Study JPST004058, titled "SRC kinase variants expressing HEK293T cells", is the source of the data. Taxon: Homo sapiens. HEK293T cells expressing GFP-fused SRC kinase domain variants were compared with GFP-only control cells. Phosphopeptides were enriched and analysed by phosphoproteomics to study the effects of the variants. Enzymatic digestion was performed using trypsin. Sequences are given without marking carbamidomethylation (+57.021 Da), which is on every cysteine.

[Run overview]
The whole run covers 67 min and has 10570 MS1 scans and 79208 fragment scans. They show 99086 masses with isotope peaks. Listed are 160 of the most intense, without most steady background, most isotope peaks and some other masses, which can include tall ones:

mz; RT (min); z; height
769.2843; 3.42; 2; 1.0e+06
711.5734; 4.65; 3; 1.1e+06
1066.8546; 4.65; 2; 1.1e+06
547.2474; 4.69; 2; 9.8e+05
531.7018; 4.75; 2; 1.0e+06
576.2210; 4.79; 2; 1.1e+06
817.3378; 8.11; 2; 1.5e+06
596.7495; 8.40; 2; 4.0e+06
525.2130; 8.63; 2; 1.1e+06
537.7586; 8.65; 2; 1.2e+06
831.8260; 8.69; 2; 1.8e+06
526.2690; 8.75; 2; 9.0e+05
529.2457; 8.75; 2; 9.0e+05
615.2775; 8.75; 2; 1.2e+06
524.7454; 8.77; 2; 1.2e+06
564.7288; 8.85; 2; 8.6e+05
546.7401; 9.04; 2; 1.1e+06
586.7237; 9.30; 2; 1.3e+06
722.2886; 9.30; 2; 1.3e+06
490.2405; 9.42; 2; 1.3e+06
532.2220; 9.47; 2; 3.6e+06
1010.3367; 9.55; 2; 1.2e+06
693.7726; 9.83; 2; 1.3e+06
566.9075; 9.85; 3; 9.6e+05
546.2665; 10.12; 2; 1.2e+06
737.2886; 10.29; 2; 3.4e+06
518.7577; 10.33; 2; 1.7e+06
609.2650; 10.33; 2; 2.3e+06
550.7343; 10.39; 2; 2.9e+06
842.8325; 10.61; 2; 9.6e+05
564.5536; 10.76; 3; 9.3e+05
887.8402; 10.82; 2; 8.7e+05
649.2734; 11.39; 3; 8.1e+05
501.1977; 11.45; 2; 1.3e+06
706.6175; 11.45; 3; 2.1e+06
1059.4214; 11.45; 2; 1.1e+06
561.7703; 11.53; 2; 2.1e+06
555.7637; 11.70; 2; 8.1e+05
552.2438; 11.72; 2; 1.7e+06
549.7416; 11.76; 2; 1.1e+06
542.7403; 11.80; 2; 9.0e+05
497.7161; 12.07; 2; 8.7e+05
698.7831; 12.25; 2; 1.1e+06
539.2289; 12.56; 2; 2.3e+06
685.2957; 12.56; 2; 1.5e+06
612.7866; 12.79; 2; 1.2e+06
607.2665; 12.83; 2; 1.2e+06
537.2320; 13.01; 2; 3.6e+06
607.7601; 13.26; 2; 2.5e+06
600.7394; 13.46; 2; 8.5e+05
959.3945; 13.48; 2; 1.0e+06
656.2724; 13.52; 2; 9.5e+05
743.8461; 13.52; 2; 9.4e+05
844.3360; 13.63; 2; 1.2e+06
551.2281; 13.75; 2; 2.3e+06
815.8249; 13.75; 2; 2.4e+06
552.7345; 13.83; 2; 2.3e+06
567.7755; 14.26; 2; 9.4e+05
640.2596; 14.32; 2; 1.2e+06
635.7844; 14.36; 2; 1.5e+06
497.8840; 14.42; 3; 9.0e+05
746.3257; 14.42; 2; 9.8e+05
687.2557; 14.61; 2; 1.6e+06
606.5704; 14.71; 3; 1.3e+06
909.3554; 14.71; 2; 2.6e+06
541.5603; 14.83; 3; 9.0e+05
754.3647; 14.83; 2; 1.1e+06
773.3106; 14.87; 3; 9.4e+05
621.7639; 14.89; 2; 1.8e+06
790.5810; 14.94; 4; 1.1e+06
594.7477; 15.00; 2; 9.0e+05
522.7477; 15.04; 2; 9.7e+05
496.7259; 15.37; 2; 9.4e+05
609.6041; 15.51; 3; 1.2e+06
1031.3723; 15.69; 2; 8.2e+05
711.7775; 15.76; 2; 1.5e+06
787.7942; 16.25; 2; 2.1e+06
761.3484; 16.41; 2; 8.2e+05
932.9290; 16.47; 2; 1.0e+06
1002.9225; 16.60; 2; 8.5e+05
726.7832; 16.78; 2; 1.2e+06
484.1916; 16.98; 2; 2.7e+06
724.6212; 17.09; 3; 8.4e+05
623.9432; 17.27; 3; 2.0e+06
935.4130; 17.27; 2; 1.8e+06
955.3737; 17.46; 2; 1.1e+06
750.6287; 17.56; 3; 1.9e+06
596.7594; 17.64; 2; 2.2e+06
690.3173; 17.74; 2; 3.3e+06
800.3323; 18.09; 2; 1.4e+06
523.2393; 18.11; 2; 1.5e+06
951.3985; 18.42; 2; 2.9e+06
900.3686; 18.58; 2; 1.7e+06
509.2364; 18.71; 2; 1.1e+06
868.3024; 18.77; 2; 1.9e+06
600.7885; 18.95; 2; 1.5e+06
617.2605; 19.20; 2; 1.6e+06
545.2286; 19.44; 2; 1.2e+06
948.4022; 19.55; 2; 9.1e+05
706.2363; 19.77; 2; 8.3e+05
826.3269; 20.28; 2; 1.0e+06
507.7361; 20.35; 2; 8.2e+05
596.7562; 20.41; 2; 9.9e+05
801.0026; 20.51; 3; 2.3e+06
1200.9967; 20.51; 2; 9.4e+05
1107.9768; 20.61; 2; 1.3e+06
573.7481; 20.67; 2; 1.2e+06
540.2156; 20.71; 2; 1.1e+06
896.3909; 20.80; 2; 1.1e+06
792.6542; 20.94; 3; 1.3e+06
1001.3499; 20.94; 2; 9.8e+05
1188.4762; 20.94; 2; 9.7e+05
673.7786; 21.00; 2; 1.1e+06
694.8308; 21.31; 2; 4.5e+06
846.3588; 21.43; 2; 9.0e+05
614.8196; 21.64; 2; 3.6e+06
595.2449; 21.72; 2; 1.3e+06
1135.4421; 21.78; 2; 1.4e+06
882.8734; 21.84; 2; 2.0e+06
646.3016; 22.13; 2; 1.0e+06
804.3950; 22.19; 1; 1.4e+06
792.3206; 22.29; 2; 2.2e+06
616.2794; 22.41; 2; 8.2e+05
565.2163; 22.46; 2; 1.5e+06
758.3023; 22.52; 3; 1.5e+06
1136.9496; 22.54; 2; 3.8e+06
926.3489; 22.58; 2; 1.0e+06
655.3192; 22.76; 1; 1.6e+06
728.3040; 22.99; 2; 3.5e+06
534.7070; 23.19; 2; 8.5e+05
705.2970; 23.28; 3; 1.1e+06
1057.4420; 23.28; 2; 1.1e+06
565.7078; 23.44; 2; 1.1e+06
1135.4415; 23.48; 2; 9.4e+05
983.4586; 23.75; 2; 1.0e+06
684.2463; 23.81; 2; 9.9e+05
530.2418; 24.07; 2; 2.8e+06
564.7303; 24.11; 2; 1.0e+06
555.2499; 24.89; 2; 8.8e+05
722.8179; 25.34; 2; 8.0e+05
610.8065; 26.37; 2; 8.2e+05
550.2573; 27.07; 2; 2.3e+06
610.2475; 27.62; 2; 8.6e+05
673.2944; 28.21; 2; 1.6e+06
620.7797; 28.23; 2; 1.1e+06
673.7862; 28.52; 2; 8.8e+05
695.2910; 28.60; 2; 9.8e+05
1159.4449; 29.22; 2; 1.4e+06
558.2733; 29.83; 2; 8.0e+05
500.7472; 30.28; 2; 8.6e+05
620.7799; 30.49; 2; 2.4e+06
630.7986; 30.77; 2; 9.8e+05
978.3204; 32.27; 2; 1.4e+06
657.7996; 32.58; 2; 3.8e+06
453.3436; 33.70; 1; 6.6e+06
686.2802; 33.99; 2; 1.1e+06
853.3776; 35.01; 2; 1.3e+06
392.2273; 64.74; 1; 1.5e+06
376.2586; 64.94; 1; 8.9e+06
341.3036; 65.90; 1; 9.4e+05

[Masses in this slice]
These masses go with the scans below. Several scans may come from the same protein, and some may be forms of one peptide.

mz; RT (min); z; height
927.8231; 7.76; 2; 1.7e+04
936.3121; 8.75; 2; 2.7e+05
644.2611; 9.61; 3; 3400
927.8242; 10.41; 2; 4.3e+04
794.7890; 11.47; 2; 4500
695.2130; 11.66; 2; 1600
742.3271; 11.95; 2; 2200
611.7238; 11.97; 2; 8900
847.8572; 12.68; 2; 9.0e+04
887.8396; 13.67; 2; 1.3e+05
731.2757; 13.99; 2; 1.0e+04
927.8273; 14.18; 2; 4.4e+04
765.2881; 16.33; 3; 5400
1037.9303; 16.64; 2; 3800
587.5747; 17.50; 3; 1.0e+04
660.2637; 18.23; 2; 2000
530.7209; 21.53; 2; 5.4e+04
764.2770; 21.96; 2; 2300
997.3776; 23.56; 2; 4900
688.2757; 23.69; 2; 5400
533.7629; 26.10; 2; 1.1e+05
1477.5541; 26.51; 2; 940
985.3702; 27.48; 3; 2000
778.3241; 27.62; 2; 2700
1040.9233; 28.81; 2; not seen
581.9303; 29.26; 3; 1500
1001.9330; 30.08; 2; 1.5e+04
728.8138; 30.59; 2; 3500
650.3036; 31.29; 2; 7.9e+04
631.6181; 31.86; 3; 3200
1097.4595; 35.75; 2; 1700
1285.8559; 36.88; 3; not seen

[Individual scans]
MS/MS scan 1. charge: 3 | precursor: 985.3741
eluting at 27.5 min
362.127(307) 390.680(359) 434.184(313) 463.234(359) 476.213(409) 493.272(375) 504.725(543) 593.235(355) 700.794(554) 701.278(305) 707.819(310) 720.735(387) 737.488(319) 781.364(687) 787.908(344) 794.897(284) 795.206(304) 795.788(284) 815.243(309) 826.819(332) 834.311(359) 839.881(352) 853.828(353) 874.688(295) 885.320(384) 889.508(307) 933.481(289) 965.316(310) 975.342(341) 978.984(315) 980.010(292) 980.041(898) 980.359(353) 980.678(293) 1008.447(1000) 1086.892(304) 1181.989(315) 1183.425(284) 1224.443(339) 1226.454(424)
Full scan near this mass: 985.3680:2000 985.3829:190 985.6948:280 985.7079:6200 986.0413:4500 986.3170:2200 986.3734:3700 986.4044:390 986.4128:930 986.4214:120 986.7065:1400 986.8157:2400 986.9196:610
ID: GGGGYGGSGDGYNGFGNDGGY(+79.97)GGGGPGYSGGSR (outside chance, 30%) or GGGGYGGSGDGY(+79.97)NGFGNDGGYGGGGPGYSGGSR (outside chance, 15%) or GGGGY(+79.97)GGSGDGYNGFGNDGGYGGGGPGYSGGSR (outside chance, 15%)
Source protein: Heterogeneous nuclear ribonucleoprotein A1 (HNRNPA1, P09651), if the peptide is right
Peak assignments under the best match: y8++ at 390.680; y5 at 463.234; y11++ at 476.213; y12++ at 504.725; b8 at 593.235; y12 at 1008.447; y23-NH3++ at 1086.892

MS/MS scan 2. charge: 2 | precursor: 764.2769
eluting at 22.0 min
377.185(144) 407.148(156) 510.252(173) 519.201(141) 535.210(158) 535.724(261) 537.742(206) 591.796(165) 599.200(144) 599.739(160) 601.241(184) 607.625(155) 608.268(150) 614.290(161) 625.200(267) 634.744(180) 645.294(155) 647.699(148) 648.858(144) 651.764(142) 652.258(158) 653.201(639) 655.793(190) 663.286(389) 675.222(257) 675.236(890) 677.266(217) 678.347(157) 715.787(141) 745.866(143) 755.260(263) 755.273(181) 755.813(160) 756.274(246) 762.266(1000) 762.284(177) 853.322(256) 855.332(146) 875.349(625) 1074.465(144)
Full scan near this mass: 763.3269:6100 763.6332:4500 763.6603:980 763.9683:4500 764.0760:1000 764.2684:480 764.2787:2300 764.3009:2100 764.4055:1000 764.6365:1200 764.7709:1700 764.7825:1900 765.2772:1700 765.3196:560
ID: none found

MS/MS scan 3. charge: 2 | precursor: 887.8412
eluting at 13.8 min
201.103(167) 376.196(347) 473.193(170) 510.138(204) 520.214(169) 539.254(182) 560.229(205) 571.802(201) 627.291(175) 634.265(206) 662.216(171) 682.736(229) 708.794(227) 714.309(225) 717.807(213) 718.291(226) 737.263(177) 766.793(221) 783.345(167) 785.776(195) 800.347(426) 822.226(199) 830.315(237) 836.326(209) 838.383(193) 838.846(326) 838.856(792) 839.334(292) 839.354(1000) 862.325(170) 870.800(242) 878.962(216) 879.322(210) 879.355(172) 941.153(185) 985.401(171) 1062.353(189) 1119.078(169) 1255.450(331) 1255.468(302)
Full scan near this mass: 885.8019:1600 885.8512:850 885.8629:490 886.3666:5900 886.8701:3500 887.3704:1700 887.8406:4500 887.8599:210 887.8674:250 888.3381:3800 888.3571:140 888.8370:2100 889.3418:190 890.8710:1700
ID: NQGGYGGS(+79.97)SSSSSYGSGR (outside chance, 30%) or NQGGYGGSSS(+79.97)SSSYGSGR (outside chance, 30%) or NQGGYGGSS(+79.97)SSSSYGSGR (outside chance, 15%)
Source protein: Heterogeneous nuclear ribonucleoprotein A1 (HNRNPA1, P09651) (or a close relative), if the peptide is right
Peak assignments under the best match: y4 at 376.196; b5 at 520.214; y5 at 539.254; b7 at 634.265; y16-H3PO4++ at 717.807; y16++ at 766.793; y8 at 800.347; precursor-H3PO4++ at 838.846; precursor-NH3++ at 879.322; b11 at 1062.353; y13 at 1255.450

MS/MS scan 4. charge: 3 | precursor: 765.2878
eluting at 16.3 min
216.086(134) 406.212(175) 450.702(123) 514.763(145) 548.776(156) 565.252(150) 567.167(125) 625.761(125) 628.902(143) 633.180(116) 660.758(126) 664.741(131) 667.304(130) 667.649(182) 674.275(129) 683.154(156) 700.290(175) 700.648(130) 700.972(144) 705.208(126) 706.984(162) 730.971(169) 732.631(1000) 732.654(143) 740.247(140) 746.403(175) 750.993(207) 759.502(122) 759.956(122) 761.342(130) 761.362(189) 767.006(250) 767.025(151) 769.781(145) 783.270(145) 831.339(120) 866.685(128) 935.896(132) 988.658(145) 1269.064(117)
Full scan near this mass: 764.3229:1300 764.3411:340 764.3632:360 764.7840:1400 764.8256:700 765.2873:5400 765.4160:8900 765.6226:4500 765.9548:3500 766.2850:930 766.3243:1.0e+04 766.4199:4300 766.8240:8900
ID: HCAPS(+79.97)PDRS(+79.97)PELSSS(+79.97)RDR (outside chance, 20%) or HCAPS(+79.97)PDRS(+79.97)PELSS(+79.97)SRDR (outside chance, 15%) or HCAPS(+79.97)PDRS(+79.97)PELS(+79.97)SSRDR (outside chance, 15%)
Source protein: RNA-binding protein 15 (RBM15, Q96T37), if the peptide is right
Peak assignments under the best match: y7++ at 450.702; y9-H3PO4++ at 514.763; b5 at 633.180; y5 at 700.290; precursor-H3PO4+++ at 732.631; y13++ at 831.339

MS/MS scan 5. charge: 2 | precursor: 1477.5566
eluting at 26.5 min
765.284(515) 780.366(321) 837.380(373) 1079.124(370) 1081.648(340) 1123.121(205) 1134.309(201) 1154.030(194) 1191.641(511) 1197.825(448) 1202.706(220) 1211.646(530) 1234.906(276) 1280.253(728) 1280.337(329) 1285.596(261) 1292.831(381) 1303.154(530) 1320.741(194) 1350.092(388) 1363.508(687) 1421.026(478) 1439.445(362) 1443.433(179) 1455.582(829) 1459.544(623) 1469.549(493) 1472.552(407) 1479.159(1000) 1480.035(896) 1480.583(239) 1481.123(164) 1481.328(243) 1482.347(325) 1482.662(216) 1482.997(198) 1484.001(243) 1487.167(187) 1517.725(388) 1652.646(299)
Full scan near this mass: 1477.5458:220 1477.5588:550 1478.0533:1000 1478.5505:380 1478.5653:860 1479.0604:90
ID: GGGGYGGSGDGYNGFGNDGGY(+79.97)GGGGPGYSGGSR (uncertain, 50%) or GGGGYGGSGDGY(+79.97)NGFGNDGGYGGGGPGYSGGSR (outside chance, 5%)
Source protein: Heterogeneous nuclear ribonucleoprotein A1 (HNRNPA1, P09651), if the peptide is right
Peak assignments under the best match: b10 at 765.284; y8 at 780.366; y9 at 837.380; y29++ at 1363.508

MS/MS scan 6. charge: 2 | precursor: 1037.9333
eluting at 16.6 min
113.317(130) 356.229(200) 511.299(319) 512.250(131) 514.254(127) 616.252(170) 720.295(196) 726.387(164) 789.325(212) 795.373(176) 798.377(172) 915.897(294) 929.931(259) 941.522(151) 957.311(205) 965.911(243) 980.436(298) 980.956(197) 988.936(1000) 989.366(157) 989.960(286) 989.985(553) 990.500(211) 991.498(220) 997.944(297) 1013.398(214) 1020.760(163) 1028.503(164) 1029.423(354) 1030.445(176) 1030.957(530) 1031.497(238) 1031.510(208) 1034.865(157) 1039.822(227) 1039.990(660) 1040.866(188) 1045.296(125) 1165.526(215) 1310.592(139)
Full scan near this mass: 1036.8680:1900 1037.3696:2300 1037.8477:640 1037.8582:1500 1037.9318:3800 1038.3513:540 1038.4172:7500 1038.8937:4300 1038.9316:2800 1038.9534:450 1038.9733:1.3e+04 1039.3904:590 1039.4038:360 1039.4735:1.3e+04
ID: S(+79.97)QVNGEAGSYEM(+15.99)TNQHVK (uncertain, 50%) or SQVNGEAGS(+79.97)YEM(+15.99)TNQHVK (outside chance, 10%)
Source protein: CTD small phosphatase-like protein 2 (CTDSPL2, Q05D32), if the peptide is right
Peak assignments under the best match: y4 at 511.299; y6 at 726.387; b17-H3PO4++ at 915.897; precursor-H3PO4++ at 988.936; precursor-NH3++ at 1029.423; y9 at 1165.526

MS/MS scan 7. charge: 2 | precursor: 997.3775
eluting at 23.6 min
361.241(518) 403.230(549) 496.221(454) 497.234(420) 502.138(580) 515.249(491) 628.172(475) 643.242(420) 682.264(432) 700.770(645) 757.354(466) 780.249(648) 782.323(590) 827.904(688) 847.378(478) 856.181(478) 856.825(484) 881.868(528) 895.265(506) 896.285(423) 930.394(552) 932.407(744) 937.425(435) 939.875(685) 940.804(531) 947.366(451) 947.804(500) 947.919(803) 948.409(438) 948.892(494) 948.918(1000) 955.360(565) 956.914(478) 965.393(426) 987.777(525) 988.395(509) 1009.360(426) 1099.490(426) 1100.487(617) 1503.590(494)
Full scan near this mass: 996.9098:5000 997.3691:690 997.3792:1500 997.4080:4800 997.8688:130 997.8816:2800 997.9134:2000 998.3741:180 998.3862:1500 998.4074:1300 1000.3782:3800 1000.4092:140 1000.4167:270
ID: CVACECDLGGSSS(+79.97)GAEVR (outside chance, 25%) or CVACECDLGGSS(+79.97)SGAEVR (outside chance, 20%) or CVACECDLGGS(+79.97)SSGAEVR (outside chance, 10%)
Source protein: LIM domain only protein 7 (LMO7, Q8WWI1), if the peptide is right
Peak assignments under the best match: y3 at 403.230; b6 at 780.249; b7 at 895.265; y11 at 1099.490; y14 at 1503.590

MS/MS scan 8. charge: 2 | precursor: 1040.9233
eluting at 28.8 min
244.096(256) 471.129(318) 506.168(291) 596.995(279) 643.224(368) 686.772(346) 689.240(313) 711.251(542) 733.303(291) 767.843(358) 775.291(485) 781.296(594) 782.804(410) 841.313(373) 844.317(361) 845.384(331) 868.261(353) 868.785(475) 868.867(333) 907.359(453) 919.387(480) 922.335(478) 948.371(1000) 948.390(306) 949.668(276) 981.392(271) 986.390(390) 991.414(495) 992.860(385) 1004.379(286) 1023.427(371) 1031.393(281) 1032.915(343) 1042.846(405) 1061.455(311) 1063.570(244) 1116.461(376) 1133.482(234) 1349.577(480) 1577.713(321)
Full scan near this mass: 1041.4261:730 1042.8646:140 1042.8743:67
ID: NETCSNNTVISQDLDY(+79.97)K (probable, 90%)
Source protein: Breast cancer type 2 susceptibility protein (BRCA2, P51587)
Peak assignments: b2 at 244.096; y6-NH3 at 844.317; y14++ at 868.867; y15++ at 919.387; y7 at 948.371; y8 at 1061.455; b10-NH3 at 1116.461; b10 at 1133.482

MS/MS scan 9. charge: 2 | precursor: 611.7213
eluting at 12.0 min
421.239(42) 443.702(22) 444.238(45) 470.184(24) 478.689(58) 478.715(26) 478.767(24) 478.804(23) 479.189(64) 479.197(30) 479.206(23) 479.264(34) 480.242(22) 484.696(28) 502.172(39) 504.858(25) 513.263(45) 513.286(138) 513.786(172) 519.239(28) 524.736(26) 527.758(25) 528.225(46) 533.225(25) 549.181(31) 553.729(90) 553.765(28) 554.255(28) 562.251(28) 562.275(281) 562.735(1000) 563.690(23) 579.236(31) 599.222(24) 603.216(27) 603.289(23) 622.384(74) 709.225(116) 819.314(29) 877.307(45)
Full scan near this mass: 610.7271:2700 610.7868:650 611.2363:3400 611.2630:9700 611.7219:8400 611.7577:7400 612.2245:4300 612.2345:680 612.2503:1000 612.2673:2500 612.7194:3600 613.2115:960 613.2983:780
ID: S(+79.97)VHY(+79.97)CPATK (secure, 99%)
Source protein: DNA replication licensing factor MCM3 (MCM3, P25205)
Peak assignments: y7-NH3++ at 470.184; y7++ at 478.689; y8++ at 528.225; b4-H3PO4 at 549.181; precursor-H3PO4++ at 562.735; precursor-NH3++ at 603.216; b5-H3PO4 at 709.225; y6 at 819.314; b7-H3PO4 at 877.307

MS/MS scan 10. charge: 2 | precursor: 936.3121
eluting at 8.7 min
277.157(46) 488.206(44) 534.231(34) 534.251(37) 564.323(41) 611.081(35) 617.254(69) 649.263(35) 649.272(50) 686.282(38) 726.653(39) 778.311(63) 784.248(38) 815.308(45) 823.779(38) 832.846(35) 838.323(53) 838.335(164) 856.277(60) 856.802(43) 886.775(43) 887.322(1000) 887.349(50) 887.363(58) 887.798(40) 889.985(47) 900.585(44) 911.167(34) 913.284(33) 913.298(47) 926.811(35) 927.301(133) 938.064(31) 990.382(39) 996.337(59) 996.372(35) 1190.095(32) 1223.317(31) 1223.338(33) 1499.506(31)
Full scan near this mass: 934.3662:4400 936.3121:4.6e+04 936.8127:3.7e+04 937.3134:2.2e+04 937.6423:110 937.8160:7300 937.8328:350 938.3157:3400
ID: RSEDES(+79.97)ET(+79.97)EDEEEK (secure, 99%)
Source protein: DNA replication licensing factor MCM3 (MCM3, P25205)
Peak assignments: b4 at 488.206; y4 at 534.231; b5 at 617.254; y5 at 649.272; b6-H3PO4 at 686.282; y6 at 778.311; b6 at 784.248; b7-H3PO4 at 815.308; precursor-H3PO4++ at 887.322; b7 at 913.298; precursor-H2O++ at 927.301; y8-H3PO4 at 990.382; b8-H3PO4 at 996.337; b9 at 1223.338

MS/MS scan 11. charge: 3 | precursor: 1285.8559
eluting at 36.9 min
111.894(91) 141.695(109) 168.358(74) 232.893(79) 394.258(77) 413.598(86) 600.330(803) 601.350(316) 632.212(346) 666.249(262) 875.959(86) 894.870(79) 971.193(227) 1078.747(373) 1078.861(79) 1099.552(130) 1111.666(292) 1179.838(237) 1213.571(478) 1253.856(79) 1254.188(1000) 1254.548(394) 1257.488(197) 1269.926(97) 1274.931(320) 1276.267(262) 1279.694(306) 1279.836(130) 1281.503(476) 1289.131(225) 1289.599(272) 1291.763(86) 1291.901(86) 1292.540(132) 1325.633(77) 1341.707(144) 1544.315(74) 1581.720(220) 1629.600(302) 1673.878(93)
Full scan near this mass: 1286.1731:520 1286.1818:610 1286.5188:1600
ID: unknown

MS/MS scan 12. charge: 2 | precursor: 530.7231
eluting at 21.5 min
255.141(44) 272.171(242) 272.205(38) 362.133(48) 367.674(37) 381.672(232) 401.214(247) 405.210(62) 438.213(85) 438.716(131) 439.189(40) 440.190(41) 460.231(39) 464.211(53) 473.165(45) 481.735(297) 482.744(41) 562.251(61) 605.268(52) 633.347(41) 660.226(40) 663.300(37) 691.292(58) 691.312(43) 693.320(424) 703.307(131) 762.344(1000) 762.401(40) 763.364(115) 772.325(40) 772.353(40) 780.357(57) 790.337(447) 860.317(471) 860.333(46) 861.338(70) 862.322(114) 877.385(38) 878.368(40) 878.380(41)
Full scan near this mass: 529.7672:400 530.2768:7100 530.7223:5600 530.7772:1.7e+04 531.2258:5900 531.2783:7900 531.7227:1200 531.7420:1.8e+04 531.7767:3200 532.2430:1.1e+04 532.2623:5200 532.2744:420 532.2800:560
ID: SLS(+79.97)YEEPR (secure, 99%)
Source protein: mRNA-decapping enzyme 1B (DCP1B, Q8IZD4)
Peak assignments: y2-NH3 at 255.141; y2 at 272.171; y6-H3PO4++ at 381.672; y3 at 401.214; y7-H3PO4++ at 438.213; precursor-H3PO4++ at 481.735; b5-H3PO4 at 562.251; b5 at 660.226; b6-H3PO4 at 691.292; y5 at 693.320; y6-H3PO4 at 762.344; y6 at 860.317

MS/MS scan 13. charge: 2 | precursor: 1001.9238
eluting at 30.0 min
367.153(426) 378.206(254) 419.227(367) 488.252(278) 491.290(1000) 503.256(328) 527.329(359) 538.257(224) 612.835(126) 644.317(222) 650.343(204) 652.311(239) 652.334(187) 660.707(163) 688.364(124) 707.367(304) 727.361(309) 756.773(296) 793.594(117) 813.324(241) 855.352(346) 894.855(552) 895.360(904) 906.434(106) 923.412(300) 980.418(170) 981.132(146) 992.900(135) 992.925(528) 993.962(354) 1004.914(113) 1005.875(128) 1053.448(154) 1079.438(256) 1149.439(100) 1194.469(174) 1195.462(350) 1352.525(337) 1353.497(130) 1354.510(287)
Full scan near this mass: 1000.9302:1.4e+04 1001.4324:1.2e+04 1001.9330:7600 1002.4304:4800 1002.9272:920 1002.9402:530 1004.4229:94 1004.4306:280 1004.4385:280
ID: TLYLCGTDEY(+79.97)GTATETK (secure, 98%)
Source protein: Methionine--tRNA ligase, cytoplasmic (MARS1, P56192)
Peak assignments: b3 at 378.206; b4 at 491.290; y6 at 650.343; y7 at 707.367; y13++ at 756.773; y14++ at 813.324; y15++ at 894.855; y15++ isotope at 895.360; precursor-H2O++ at 992.925; b9 at 1053.448; y9 at 1079.438; y10 at 1194.469; y12 at 1352.525; b11 at 1353.497

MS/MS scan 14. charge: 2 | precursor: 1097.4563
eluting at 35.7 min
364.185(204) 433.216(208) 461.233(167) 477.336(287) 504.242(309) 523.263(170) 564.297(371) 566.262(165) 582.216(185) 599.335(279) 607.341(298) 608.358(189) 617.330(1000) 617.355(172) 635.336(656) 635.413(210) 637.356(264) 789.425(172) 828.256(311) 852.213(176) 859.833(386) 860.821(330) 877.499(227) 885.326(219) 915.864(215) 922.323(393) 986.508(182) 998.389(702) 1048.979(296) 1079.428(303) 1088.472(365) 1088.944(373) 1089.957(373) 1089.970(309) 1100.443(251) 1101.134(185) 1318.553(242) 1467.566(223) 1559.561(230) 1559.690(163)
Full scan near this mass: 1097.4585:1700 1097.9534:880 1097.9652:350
ID: LSYLSAPGSEYSMYS(+79.97)TDSR (outside chance, 20%) or LSYLSAPGSEYS(+79.97)MYSTDSR (outside chance, 20%) or LSYLSAPGSEYSMYSTDS(+79.97)R (outside chance, 10%) or LSYLSAPGSEYSMYST(+79.97)DSR (outside chance, 5%)
Source protein: Tight junction protein 1 (TJP1, Q07157), if the peptide is right
Peak assignments under the best match: b3 at 364.185; b5 at 564.297; a6 at 607.341; b6-H2O at 617.330; b6 at 635.336; y16++ at 915.864; precursor-NH3++ at 1088.944; y13 at 1559.561

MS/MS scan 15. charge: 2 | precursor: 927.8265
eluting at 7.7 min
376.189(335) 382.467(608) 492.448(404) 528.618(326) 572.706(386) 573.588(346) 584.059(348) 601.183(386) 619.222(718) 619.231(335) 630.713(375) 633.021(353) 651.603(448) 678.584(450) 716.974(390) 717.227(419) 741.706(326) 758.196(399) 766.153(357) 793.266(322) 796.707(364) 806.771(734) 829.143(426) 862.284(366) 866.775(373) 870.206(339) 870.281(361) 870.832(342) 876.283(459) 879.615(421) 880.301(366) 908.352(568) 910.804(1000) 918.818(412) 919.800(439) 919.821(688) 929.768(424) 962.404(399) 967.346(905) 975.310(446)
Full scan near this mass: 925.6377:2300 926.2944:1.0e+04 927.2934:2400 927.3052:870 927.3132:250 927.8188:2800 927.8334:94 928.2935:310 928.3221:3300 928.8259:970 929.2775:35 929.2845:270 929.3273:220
ID: NQGGY(+79.97)GGSSSSSSY(+79.97)GSGR (outside chance, 30%) or NQGGYGGSS(+79.97)SSSSY(+79.97)GSGR (outside chance, 20%) or NQGGYGGS(+79.97)SSSSSY(+79.97)GSGR (outside chance, 15%)
Source protein: Heterogeneous nuclear ribonucleoprotein A1 (HNRNPA1, P09651) (or a close relative), if the peptide is right
Peak assignments under the best match: y4 at 376.189; y5 at 619.222; y13-H2O++ at 619.231; y16++ at 806.771; y17-NH3++ at 862.284; b9-H2O at 870.281; y8 at 880.301; precursor-H2O++ at 918.818; y9 at 967.346; b10 at 975.310

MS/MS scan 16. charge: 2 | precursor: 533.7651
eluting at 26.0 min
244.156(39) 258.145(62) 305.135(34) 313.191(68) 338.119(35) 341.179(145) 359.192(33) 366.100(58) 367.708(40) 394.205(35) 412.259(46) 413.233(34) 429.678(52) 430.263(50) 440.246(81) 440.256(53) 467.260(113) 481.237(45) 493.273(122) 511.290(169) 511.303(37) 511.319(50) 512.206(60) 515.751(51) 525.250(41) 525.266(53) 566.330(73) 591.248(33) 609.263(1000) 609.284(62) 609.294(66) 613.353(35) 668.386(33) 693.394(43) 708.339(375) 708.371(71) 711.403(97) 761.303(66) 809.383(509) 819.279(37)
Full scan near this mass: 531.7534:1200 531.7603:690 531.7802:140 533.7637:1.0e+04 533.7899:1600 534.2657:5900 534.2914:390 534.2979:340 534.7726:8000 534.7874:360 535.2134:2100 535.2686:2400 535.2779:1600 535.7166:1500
ID: SGLTVPTS(+79.97)PK (probable, 95%)
Source protein: Programmed cell death protein 4 (PDCD4, Q53EL6)
Peak assignments: b3 at 258.145; y5++ at 305.135; y3-H3PO4 at 313.191; b4-H2O at 341.179; b4 at 359.192; b5-H2O at 440.246; y9-H2O++ at 481.237; y5-H3PO4 at 511.290; y4 at 512.206; precursor-NH3++ at 525.250; y5-H2O at 591.248; y5 at 609.263; y6 at 708.339; y7-H3PO4 at 711.403; y7 at 809.383

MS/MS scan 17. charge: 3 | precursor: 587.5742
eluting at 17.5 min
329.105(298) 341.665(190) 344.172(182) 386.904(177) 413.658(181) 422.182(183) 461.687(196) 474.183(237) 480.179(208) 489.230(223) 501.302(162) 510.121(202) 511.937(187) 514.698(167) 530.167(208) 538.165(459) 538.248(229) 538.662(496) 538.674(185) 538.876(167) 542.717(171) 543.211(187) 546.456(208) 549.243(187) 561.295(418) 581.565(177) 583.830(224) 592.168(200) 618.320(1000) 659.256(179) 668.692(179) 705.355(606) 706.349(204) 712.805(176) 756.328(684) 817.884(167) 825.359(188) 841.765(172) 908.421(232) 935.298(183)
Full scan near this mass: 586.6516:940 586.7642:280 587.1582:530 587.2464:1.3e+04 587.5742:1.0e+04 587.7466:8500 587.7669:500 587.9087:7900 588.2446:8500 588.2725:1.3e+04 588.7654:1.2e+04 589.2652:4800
ID: DSGRGDS(+79.97)VSDSGSDALR (uncertain, 55%) or DSGRGDSVS(+79.97)DSGSDALR (outside chance, 15%) or DS(+79.97)GRGDSVSDSGSDALR (outside chance, 15%)
Source protein: Programmed cell death protein 4 (PDCD4, Q53EL6)
Peak assignments under the best match: y7-H2O++ at 344.172; b9-H3PO4++ at 422.182; y11-H3PO4++ at 538.248; y5 at 561.295; precursor-H2O+++ at 581.565; y6 at 618.320; y7 at 705.355; b8-H3PO4 at 756.328

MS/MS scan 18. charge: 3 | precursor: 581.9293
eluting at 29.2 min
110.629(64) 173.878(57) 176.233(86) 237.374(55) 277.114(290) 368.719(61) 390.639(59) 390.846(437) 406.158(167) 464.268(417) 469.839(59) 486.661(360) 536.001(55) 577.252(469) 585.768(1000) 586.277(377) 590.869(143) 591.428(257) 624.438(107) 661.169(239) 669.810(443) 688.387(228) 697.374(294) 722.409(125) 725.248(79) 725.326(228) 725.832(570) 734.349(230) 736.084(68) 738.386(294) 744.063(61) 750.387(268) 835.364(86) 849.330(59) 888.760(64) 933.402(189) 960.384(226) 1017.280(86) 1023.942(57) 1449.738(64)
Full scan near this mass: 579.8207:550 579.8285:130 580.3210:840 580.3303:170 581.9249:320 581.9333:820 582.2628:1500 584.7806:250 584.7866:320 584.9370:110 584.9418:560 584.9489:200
ID: FEEPAPLSY(+79.97)DSRPR (probable, 90%)
Source protein: Tight junction protein 1 (TJP1, Q07157)
Peak assignments: b2 at 277.114; b3 at 406.158; y9-NH3++ at 577.252; y9++ at 585.768; y11++ at 669.810; y12-H2O++ at 725.326; y12-NH3++ at 725.832; y12++ at 734.349; y7 at 960.384

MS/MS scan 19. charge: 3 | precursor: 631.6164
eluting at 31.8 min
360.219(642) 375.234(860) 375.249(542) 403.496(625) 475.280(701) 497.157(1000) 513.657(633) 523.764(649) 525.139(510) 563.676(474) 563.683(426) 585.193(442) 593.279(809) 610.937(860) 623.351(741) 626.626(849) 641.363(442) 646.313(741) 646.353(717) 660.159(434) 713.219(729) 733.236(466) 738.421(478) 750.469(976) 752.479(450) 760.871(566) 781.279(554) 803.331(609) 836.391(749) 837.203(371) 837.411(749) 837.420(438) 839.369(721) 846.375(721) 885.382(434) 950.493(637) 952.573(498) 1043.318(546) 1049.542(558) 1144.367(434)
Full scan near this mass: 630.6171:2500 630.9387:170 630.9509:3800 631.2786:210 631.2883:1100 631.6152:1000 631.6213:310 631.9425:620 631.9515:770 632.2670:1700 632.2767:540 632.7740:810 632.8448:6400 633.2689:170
ID: DPCDPNY(+79.97)TTPLHLAAK (favoured, 80%) or DPCDPNYTT(+79.97)PLHLAAK (outside chance, 5%)
Source protein: Caskin-2 (CASKIN2, Q8WXE0)
Peak assignments under the best match: y7++ at 375.234; b5 at 585.193; y11-NH3++ at 646.313; y13++ at 760.871; b8 at 1043.318; b9 at 1144.367

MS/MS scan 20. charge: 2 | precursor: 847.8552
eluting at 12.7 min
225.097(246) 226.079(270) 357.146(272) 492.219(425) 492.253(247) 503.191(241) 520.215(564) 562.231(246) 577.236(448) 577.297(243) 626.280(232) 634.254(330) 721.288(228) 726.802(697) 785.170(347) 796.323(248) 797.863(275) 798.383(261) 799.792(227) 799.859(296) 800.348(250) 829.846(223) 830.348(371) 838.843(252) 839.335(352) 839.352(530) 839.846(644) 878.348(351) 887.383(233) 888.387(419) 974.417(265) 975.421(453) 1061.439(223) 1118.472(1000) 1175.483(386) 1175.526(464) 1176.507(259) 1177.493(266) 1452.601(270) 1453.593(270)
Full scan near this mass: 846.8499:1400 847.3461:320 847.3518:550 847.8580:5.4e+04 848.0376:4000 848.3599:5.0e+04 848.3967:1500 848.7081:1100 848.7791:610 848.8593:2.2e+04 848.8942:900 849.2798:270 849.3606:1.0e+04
ID: NQGGYGGSSSSSSYGSGR (secure, 99%)
Source protein: Heterogeneous nuclear ribonucleoprotein A1 (HNRNPA1, P09651) (or a close relative)
Peak assignments: b2-H2O at 225.097; b2-NH3 at 226.079; b4 at 357.146; a5 at 492.219; b5-NH3 at 503.191; b5 at 520.215; b6 at 577.236; y6 at 626.280; b7 at 634.254; b8 at 721.288; y16++ at 726.802; y8 at 800.348; precursor-H2O++ at 838.843; precursor-NH3++ at 839.335; y9 at 887.383; y10 at 974.417; y11 at 1061.439; y12 at 1118.472; y13 at 1175.483; y16 at 1452.601; y16 isotope at 1453.593

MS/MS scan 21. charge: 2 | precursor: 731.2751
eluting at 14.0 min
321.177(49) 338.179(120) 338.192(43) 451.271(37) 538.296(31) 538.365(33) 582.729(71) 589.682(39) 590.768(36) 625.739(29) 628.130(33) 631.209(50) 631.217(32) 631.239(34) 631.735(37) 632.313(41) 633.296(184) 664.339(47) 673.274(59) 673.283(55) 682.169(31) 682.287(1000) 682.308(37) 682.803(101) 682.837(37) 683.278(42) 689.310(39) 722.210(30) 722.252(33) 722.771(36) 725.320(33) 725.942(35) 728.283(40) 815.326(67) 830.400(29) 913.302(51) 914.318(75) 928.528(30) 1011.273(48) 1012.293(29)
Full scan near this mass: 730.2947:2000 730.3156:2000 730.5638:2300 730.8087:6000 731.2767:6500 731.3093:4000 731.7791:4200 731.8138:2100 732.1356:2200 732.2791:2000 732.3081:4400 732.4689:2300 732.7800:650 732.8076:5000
ID: ISHLSGS(+79.97)GS(+79.97)GDER (probable, 90%) or ISHLS(+79.97)GSGS(+79.97)GDER (outside chance, 5%)
Source protein: RNA-binding protein 15 (RBM15, Q96T37)
Peak assignments under the best match: b3 at 338.179; b4 at 451.271; b5 at 538.296; y12-H3PO4++ at 625.739; y11++ at 631.217; b7-H3PO4 at 664.339; precursor-H3PO4++ at 682.287; precursor-NH3++ at 722.771; y9-H3PO4 at 913.302; y9 at 1011.273

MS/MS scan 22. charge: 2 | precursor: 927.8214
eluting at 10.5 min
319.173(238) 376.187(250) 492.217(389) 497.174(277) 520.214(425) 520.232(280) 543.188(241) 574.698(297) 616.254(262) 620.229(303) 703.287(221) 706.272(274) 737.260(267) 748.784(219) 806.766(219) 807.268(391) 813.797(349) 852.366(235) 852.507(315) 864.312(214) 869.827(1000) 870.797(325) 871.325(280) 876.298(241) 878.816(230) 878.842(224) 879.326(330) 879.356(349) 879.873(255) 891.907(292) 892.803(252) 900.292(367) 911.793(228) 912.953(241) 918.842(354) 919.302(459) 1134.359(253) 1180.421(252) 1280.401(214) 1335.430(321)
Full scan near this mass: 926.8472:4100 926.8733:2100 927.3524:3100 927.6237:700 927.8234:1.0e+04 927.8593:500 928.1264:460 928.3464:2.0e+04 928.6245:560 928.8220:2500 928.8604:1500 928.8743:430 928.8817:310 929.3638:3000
ID: NQGGYGGSS(+79.97)SSSS(+79.97)YGSGR (outside chance, 10%) or NQGGYGGSSSS(+79.97)S(+79.97)SYGSGR (outside chance, 10%) or NQGGYGGSSS(+79.97)SSS(+79.97)YGSGR (outside chance, 10%) or NQGGYGGSSSS(+79.97)SS(+79.97)YGSGR (outside chance, 5%)
Source protein: Heterogeneous nuclear ribonucleoprotein A1 (HNRNPA1, P09651) (or a close relative), if the peptide is right
Peak assignments under the best match: y3 at 319.173; y4 at 376.187; a5 at 492.217; b5 at 520.214; b7-H2O at 616.254; b8-H2O at 703.287; y16++ at 806.766; y16++ isotope at 807.268; y17++ at 870.797; precursor-H3PO4++ at 878.842; precursor-NH3++ at 919.302; y10 at 1134.359; y12-H3PO4 at 1180.421; y13 at 1335.430

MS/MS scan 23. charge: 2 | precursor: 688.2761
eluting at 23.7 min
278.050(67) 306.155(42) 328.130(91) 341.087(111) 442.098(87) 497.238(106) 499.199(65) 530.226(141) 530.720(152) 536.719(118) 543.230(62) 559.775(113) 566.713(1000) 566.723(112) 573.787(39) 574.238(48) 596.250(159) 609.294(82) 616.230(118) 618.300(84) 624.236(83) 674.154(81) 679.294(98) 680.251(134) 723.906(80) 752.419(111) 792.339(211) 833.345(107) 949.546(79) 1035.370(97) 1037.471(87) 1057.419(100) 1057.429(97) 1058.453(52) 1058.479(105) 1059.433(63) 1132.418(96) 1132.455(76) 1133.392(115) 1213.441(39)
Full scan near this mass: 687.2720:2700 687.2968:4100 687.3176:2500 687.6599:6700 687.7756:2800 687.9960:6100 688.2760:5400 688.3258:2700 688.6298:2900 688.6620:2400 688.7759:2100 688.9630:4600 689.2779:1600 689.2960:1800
ID: KDPY(+79.97)PEEMMR (secure, 99%)
Source protein: Tight junction protein 1 (TJP1, Q07157)
Peak assignments: y2 at 306.155; y8++ at 566.713; y9++ at 624.236; y6 at 792.339; y7 at 1035.370; y8 at 1132.418

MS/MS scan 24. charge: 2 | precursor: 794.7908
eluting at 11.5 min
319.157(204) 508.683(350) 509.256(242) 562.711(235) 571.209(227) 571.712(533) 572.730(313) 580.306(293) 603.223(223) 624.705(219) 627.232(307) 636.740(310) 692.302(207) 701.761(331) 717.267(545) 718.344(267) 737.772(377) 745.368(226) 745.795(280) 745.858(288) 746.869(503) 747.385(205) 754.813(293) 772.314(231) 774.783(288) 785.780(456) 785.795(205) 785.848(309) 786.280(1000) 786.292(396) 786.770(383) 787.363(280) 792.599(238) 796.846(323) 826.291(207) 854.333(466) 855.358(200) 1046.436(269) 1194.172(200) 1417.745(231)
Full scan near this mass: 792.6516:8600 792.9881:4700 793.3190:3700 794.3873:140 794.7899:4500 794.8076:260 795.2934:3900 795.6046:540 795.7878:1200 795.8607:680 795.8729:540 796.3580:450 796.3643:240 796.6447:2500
ID: DAMEQCHNY(+79.97)NAR (probable, 90%)
Source protein: Zinc finger protein ubi-d4 (DPF2, Q92785)
Peak assignments: y8++ at 571.712; y4 at 603.223; y9-H2O++ at 627.232; y10++ at 701.761; y5 at 717.267; precursor-H3PO4++ at 745.795; precursor-H2O++ at 785.780; precursor-NH3++ at 786.280; y6 at 854.333

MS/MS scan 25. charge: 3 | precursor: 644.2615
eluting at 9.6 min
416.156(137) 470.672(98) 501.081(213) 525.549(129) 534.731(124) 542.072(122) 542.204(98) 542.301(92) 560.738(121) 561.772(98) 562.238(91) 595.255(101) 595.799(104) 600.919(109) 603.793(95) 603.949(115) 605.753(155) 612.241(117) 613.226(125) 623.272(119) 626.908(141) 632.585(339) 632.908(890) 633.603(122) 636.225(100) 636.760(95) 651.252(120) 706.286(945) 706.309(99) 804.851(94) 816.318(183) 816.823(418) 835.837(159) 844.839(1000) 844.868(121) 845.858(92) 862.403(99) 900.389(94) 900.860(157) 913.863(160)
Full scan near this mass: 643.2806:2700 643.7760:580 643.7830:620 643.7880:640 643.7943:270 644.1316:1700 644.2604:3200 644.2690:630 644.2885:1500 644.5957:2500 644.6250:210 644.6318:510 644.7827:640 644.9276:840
ID: NQGGYGGSSSSSSY(+79.97)GSGRR (probable, 85%)
Source protein: Heterogeneous nuclear ribonucleoprotein A1 (HNRNPA1, P09651) (or a close relative)
Peak assignments: y10++ at 562.238; y11++ at 605.753; y14++ at 706.286; y16++ at 816.318; y17-H2O++ at 835.837; y17++ at 844.839

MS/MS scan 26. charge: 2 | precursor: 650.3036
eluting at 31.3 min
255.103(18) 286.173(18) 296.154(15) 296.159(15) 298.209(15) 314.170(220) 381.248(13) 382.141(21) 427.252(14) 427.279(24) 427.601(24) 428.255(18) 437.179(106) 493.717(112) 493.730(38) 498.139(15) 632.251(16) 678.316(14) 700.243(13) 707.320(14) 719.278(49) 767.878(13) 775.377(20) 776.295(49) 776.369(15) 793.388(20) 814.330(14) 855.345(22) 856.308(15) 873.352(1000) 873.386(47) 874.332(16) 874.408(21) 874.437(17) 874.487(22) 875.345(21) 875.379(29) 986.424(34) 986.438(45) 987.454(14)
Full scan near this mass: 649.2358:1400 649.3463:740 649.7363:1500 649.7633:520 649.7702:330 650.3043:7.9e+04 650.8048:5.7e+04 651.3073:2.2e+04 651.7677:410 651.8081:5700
ID: EAIIPGSVY(+79.97)DR (probable, 95%) or EAIIPGS(+79.97)VYDR (outside chance, 5%)
Source protein: Regulator of nonsense transcripts 1 (UPF1, Q92900)
Peak assignments under the best match: a3 at 286.173; b3-H2O at 296.159; b3 at 314.170; internal IIPG at 381.248; b4 at 427.252; y7++ at 437.179; y8++ at 493.717; y4 at 632.251; y5 at 719.278; y6 at 776.295; y7-H2O at 855.345; y7-NH3 at 856.308; y7 at 873.352; y8 at 986.438

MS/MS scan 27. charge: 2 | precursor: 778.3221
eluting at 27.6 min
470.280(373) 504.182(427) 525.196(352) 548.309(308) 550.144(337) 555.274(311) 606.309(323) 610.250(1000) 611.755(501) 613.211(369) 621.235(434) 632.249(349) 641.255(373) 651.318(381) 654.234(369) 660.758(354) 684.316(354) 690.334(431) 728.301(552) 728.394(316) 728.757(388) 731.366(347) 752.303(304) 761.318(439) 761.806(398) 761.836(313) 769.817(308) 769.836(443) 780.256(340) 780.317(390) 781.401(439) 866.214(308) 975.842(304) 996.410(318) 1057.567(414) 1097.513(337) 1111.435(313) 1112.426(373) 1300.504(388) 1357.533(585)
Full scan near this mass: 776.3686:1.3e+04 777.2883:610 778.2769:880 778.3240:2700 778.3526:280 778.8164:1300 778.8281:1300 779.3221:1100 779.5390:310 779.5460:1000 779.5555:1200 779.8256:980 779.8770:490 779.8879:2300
ID: AQGSTDY(+79.97)FLSSGDK (uncertain, 60%)
Source protein: Phytanoyl-CoA dioxygenase domain-containing protein 1 (PHYHD1, Q5SRE7), if the peptide is right
Peak assignments: y6 at 606.309; y11-H2O++ at 641.255; precursor-NH3++ at 769.817; y8 at 996.410; y9 at 1111.435

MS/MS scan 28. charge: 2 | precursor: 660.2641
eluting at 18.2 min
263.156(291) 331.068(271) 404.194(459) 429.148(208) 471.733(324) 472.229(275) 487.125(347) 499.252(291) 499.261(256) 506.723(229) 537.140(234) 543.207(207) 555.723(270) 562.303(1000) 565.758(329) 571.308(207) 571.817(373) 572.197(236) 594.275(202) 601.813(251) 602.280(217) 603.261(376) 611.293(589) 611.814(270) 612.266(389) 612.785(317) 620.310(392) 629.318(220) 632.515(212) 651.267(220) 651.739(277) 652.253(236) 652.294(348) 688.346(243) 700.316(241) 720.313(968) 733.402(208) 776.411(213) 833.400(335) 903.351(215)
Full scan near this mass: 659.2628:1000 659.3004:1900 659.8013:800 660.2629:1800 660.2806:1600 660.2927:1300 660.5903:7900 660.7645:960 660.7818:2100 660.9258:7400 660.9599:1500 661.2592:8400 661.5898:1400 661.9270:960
ID: DY(+79.97)QLSEEEAR (uncertain, 60%)
Source protein: Splicing factor, suppressor of white-apricot homolog (SFSWAP, Q12872), if the peptide is right
Peak assignments: a2 at 331.068; y8-H2O++ at 472.229; b3 at 487.125; precursor-H2O++ at 651.267; precursor-NH3++ at 651.739; y6 at 720.313; y7 at 833.400

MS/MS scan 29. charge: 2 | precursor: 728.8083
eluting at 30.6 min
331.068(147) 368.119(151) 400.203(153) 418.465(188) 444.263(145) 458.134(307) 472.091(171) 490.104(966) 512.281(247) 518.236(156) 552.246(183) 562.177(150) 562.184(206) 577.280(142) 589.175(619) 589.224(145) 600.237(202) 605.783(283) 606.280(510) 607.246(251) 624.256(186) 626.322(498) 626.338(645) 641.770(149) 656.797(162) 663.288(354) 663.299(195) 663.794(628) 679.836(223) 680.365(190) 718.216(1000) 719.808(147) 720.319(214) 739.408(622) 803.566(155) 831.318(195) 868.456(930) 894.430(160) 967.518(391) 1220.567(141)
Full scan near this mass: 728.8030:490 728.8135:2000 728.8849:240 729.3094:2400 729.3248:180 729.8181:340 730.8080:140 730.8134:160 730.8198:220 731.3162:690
ID: MDY(+79.97)VEINIDHK (probable, 90%)
Source protein: Vigilin (HDLBP, Q00341)
Peak assignments: internal DY(+79.97)V at 458.134; b3-H2O at 472.091; b3 at 490.104; y4 at 512.281; b4 at 589.175; y9++ at 605.783; y5 at 626.322; y10++ at 663.288; precursor-H3PO4++ at 679.836; b5 at 718.216; precursor-H2O++ at 719.808; y6 at 739.408; y7 at 868.456; y8 at 967.518

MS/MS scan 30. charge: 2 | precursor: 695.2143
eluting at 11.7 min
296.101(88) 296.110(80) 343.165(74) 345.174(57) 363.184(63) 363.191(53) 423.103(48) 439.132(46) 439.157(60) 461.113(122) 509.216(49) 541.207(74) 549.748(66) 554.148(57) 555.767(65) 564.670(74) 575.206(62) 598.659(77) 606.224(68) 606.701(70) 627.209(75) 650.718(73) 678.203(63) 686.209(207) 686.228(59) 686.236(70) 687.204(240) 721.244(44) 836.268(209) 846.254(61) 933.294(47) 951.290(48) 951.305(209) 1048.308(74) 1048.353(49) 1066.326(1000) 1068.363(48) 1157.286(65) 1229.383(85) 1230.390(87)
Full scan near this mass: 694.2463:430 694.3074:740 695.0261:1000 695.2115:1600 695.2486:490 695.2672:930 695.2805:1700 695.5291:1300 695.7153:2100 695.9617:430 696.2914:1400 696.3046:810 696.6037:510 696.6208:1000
ID: CYDDDDY(+79.97)ESK (secure, 99%)
Source protein: Histone-lysine N-methyltransferase 2A (KMT2A, Q03164)
Peak assignments: a2 at 296.110; y3-H2O at 345.174; y3 at 363.191; b3 at 439.132; internal DDDD at 461.113; b4 at 554.148; y4 at 606.224; precursor-H2O++ at 686.209; y5 at 721.244; y6 at 836.268; y7-H2O at 933.294; y7 at 951.305; y8-H2O at 1048.308; y8 at 1066.326; y9 at 1229.383; y9 isotope at 1230.390

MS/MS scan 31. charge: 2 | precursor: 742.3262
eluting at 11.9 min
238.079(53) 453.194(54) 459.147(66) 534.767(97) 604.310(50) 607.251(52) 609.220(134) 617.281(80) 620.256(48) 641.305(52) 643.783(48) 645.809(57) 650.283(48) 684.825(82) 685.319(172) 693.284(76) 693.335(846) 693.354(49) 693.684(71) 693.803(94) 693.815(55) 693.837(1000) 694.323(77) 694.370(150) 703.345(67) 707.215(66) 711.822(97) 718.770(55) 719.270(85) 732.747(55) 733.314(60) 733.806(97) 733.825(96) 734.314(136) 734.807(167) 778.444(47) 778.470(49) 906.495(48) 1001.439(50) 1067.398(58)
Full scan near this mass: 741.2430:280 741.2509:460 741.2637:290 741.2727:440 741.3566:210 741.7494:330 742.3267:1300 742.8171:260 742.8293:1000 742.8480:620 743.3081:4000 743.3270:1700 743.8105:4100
ID: (-17.03)-QGNS(+79.97)QESSNTIKK (uncertain, 40%) or (-17.03)-QGNSQESS(+79.97)NTIKK (outside chance, 10%) or (-17.03)-QGNSQES(+79.97)SNTIKK (outside chance, 5%)
Source protein: Fanconi anemia group J protein (BRIP1, Q9BX63), if the peptide is right
Peak assignments under the best match: b6-H3PO4 at 609.220; precursor-H3PO4++ at 693.335; b6 at 707.215; precursor-H2O++ at 733.314; precursor-NH3++ at 733.806; precursor-NH3++ isotope at 734.314; y8 at 906.495

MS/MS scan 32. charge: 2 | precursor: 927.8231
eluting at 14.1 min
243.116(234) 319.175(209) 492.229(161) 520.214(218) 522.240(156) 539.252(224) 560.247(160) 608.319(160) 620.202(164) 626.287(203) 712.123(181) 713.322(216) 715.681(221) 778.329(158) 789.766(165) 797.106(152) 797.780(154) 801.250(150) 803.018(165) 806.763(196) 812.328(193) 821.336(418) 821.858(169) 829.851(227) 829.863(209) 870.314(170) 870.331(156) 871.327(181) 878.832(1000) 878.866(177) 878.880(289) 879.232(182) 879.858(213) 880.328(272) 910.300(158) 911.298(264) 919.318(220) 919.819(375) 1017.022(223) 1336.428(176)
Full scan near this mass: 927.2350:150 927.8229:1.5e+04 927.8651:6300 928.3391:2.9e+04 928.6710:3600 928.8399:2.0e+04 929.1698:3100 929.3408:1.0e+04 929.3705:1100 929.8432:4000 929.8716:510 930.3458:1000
ID: NQGGY(+79.97)GGSS(+79.97)SSSSYGSGR (outside chance, 15%) or NQGGYGGS(+79.97)S(+79.97)SSSSYGSGR (outside chance, 10%) or NQGGY(+79.97)GGSSSS(+79.97)SSYGSGR (outside chance, 10%) or NQGGYGGS(+79.97)SSS(+79.97)SSYGSGR (outside chance, 10%)
Source protein: Heterogeneous nuclear ribonucleoprotein A1 (HNRNPA1, P09651) (or a close relative), if the peptide is right
Peak assignments under the best match: y3 at 319.175; y5-NH3 at 522.240; y5 at 539.252; y6 at 626.287; y7 at 713.322; b8 at 801.250; y16++ at 806.763; precursor-H3PO4++ at 878.832; precursor-NH3++ at 919.318; precursor-NH3++ isotope at 919.819

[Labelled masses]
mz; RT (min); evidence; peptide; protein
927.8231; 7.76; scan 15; NQGGY(+79.97)GGSSSSSSY(+79.97)GSGR (only a guess); HNRNPA1 (or a close relative), if the peptide is right
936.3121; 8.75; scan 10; RSEDES(+79.97)ET(+79.97)EDEEEK; MCM3
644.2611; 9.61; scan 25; NQGGYGGSSSSSSY(+79.97)GSGRR; HNRNPA1 (or a close relative)
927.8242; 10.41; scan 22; NQGGYGGSS(+79.97)SSSS(+79.97)YGSGR (only a guess); HNRNPA1 (or a close relative), if the peptide is right
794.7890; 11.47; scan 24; DAMEQCHNY(+79.97)NAR; DPF2
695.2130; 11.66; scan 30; CYDDDDY(+79.97)ESK; KMT2A
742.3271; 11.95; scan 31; (-17.03)-QGNS(+79.97)QESSNTIKK (only a guess); BRIP1, if the peptide is right
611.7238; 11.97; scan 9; S(+79.97)VHY(+79.97)CPATK; MCM3
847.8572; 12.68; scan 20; NQGGYGGSSSSSSYGSGR; HNRNPA1 (or a close relative)
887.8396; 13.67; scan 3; NQGGYGGS(+79.97)SSSSSYGSGR (only a guess); HNRNPA1 (or a close relative), if the peptide is right
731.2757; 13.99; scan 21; ISHLSGS(+79.97)GS(+79.97)GDER (site uncertain); RBM15
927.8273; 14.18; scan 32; NQGGY(+79.97)GGSS(+79.97)SSSSYGSGR (only a guess); HNRNPA1 (or a close relative), if the peptide is right
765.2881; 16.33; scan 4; HCAPS(+79.97)PDRS(+79.97)PELSSS(+79.97)RDR (only a guess); RBM15, if the peptide is right
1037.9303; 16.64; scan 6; S(+79.97)QVNGEAGSYEM(+15.99)TNQHVK (uncertain); CTDSPL2, if the peptide is right
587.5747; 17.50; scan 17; DSGRGDS(+79.97)VSDSGSDALR (site uncertain); PDCD4
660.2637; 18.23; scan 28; DY(+79.97)QLSEEEAR (uncertain); SFSWAP, if the peptide is right
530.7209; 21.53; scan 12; SLS(+79.97)YEEPR; DCP1B
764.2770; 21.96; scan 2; unassigned; -
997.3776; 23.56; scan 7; CVACECDLGGSSS(+79.97)GAEVR (only a guess); LMO7, if the peptide is right
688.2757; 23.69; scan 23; KDPY(+79.97)PEEMMR; TJP1
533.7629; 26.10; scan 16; SGLTVPTS(+79.97)PK; PDCD4
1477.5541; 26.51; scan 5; GGGGYGGSGDGYNGFGNDGGY(+79.97)GGGGPGYSGGSR (only a guess); HNRNPA1, if the peptide is right
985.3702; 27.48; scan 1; GGGGYGGSGDGYNGFGNDGGY(+79.97)GGGGPGYSGGSR (only a guess); HNRNPA1, if the peptide is right
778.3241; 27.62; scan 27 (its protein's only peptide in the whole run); AQGSTDY(+79.97)FLSSGDK (uncertain); PHYHD1, if the peptide is right (rests on one peptide)
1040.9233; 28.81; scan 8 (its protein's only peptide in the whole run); NETCSNNTVISQDLDY(+79.97)K; BRCA2 (rests on one peptide)
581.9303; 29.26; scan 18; FEEPAPLSY(+79.97)DSRPR; TJP1
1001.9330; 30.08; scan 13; TLYLCGTDEY(+79.97)GTATETK; MARS1
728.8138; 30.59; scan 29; MDY(+79.97)VEINIDHK; HDLBP
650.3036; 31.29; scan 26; EAIIPGSVY(+79.97)DR (site uncertain); UPF1
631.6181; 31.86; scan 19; DPCDPNY(+79.97)TTPLHLAAK (site uncertain); CASKIN2
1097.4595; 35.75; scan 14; LSYLSAPGSEYSMYS(+79.97)TDSR (only a guess); TJP1, if the peptide is right
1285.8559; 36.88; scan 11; unassigned; -

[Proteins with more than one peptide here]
- Scans 9 and 10: 2 peptides of DNA replication licensing factor MCM3 (MCM3, P25205). These scans cover residues 144-152 and 667-680 of its 808 residues.
- Scans 16 and 17: 2 peptides of Programmed cell death protein 4 (PDCD4, Q53EL6). These scans cover residues 70-96 of its 469 residues.
- Scans 18 and 23: 2 peptides of Tight junction protein 1 (TJP1, Q07157). These scans cover residues 1005-1014 and 1132-1145 of its 1748 residues. Scan 14 may belong here too.
- Scans 20 and 25: 2 peptides of Heterogeneous nuclear ribonucleoprotein A1 (HNRNPA1, P09651). These scans cover residues 353-371 of its 372 residues. Each could also come from a close relative. Scans 1, 3, 5, 15, 22 and 32 may belong here too.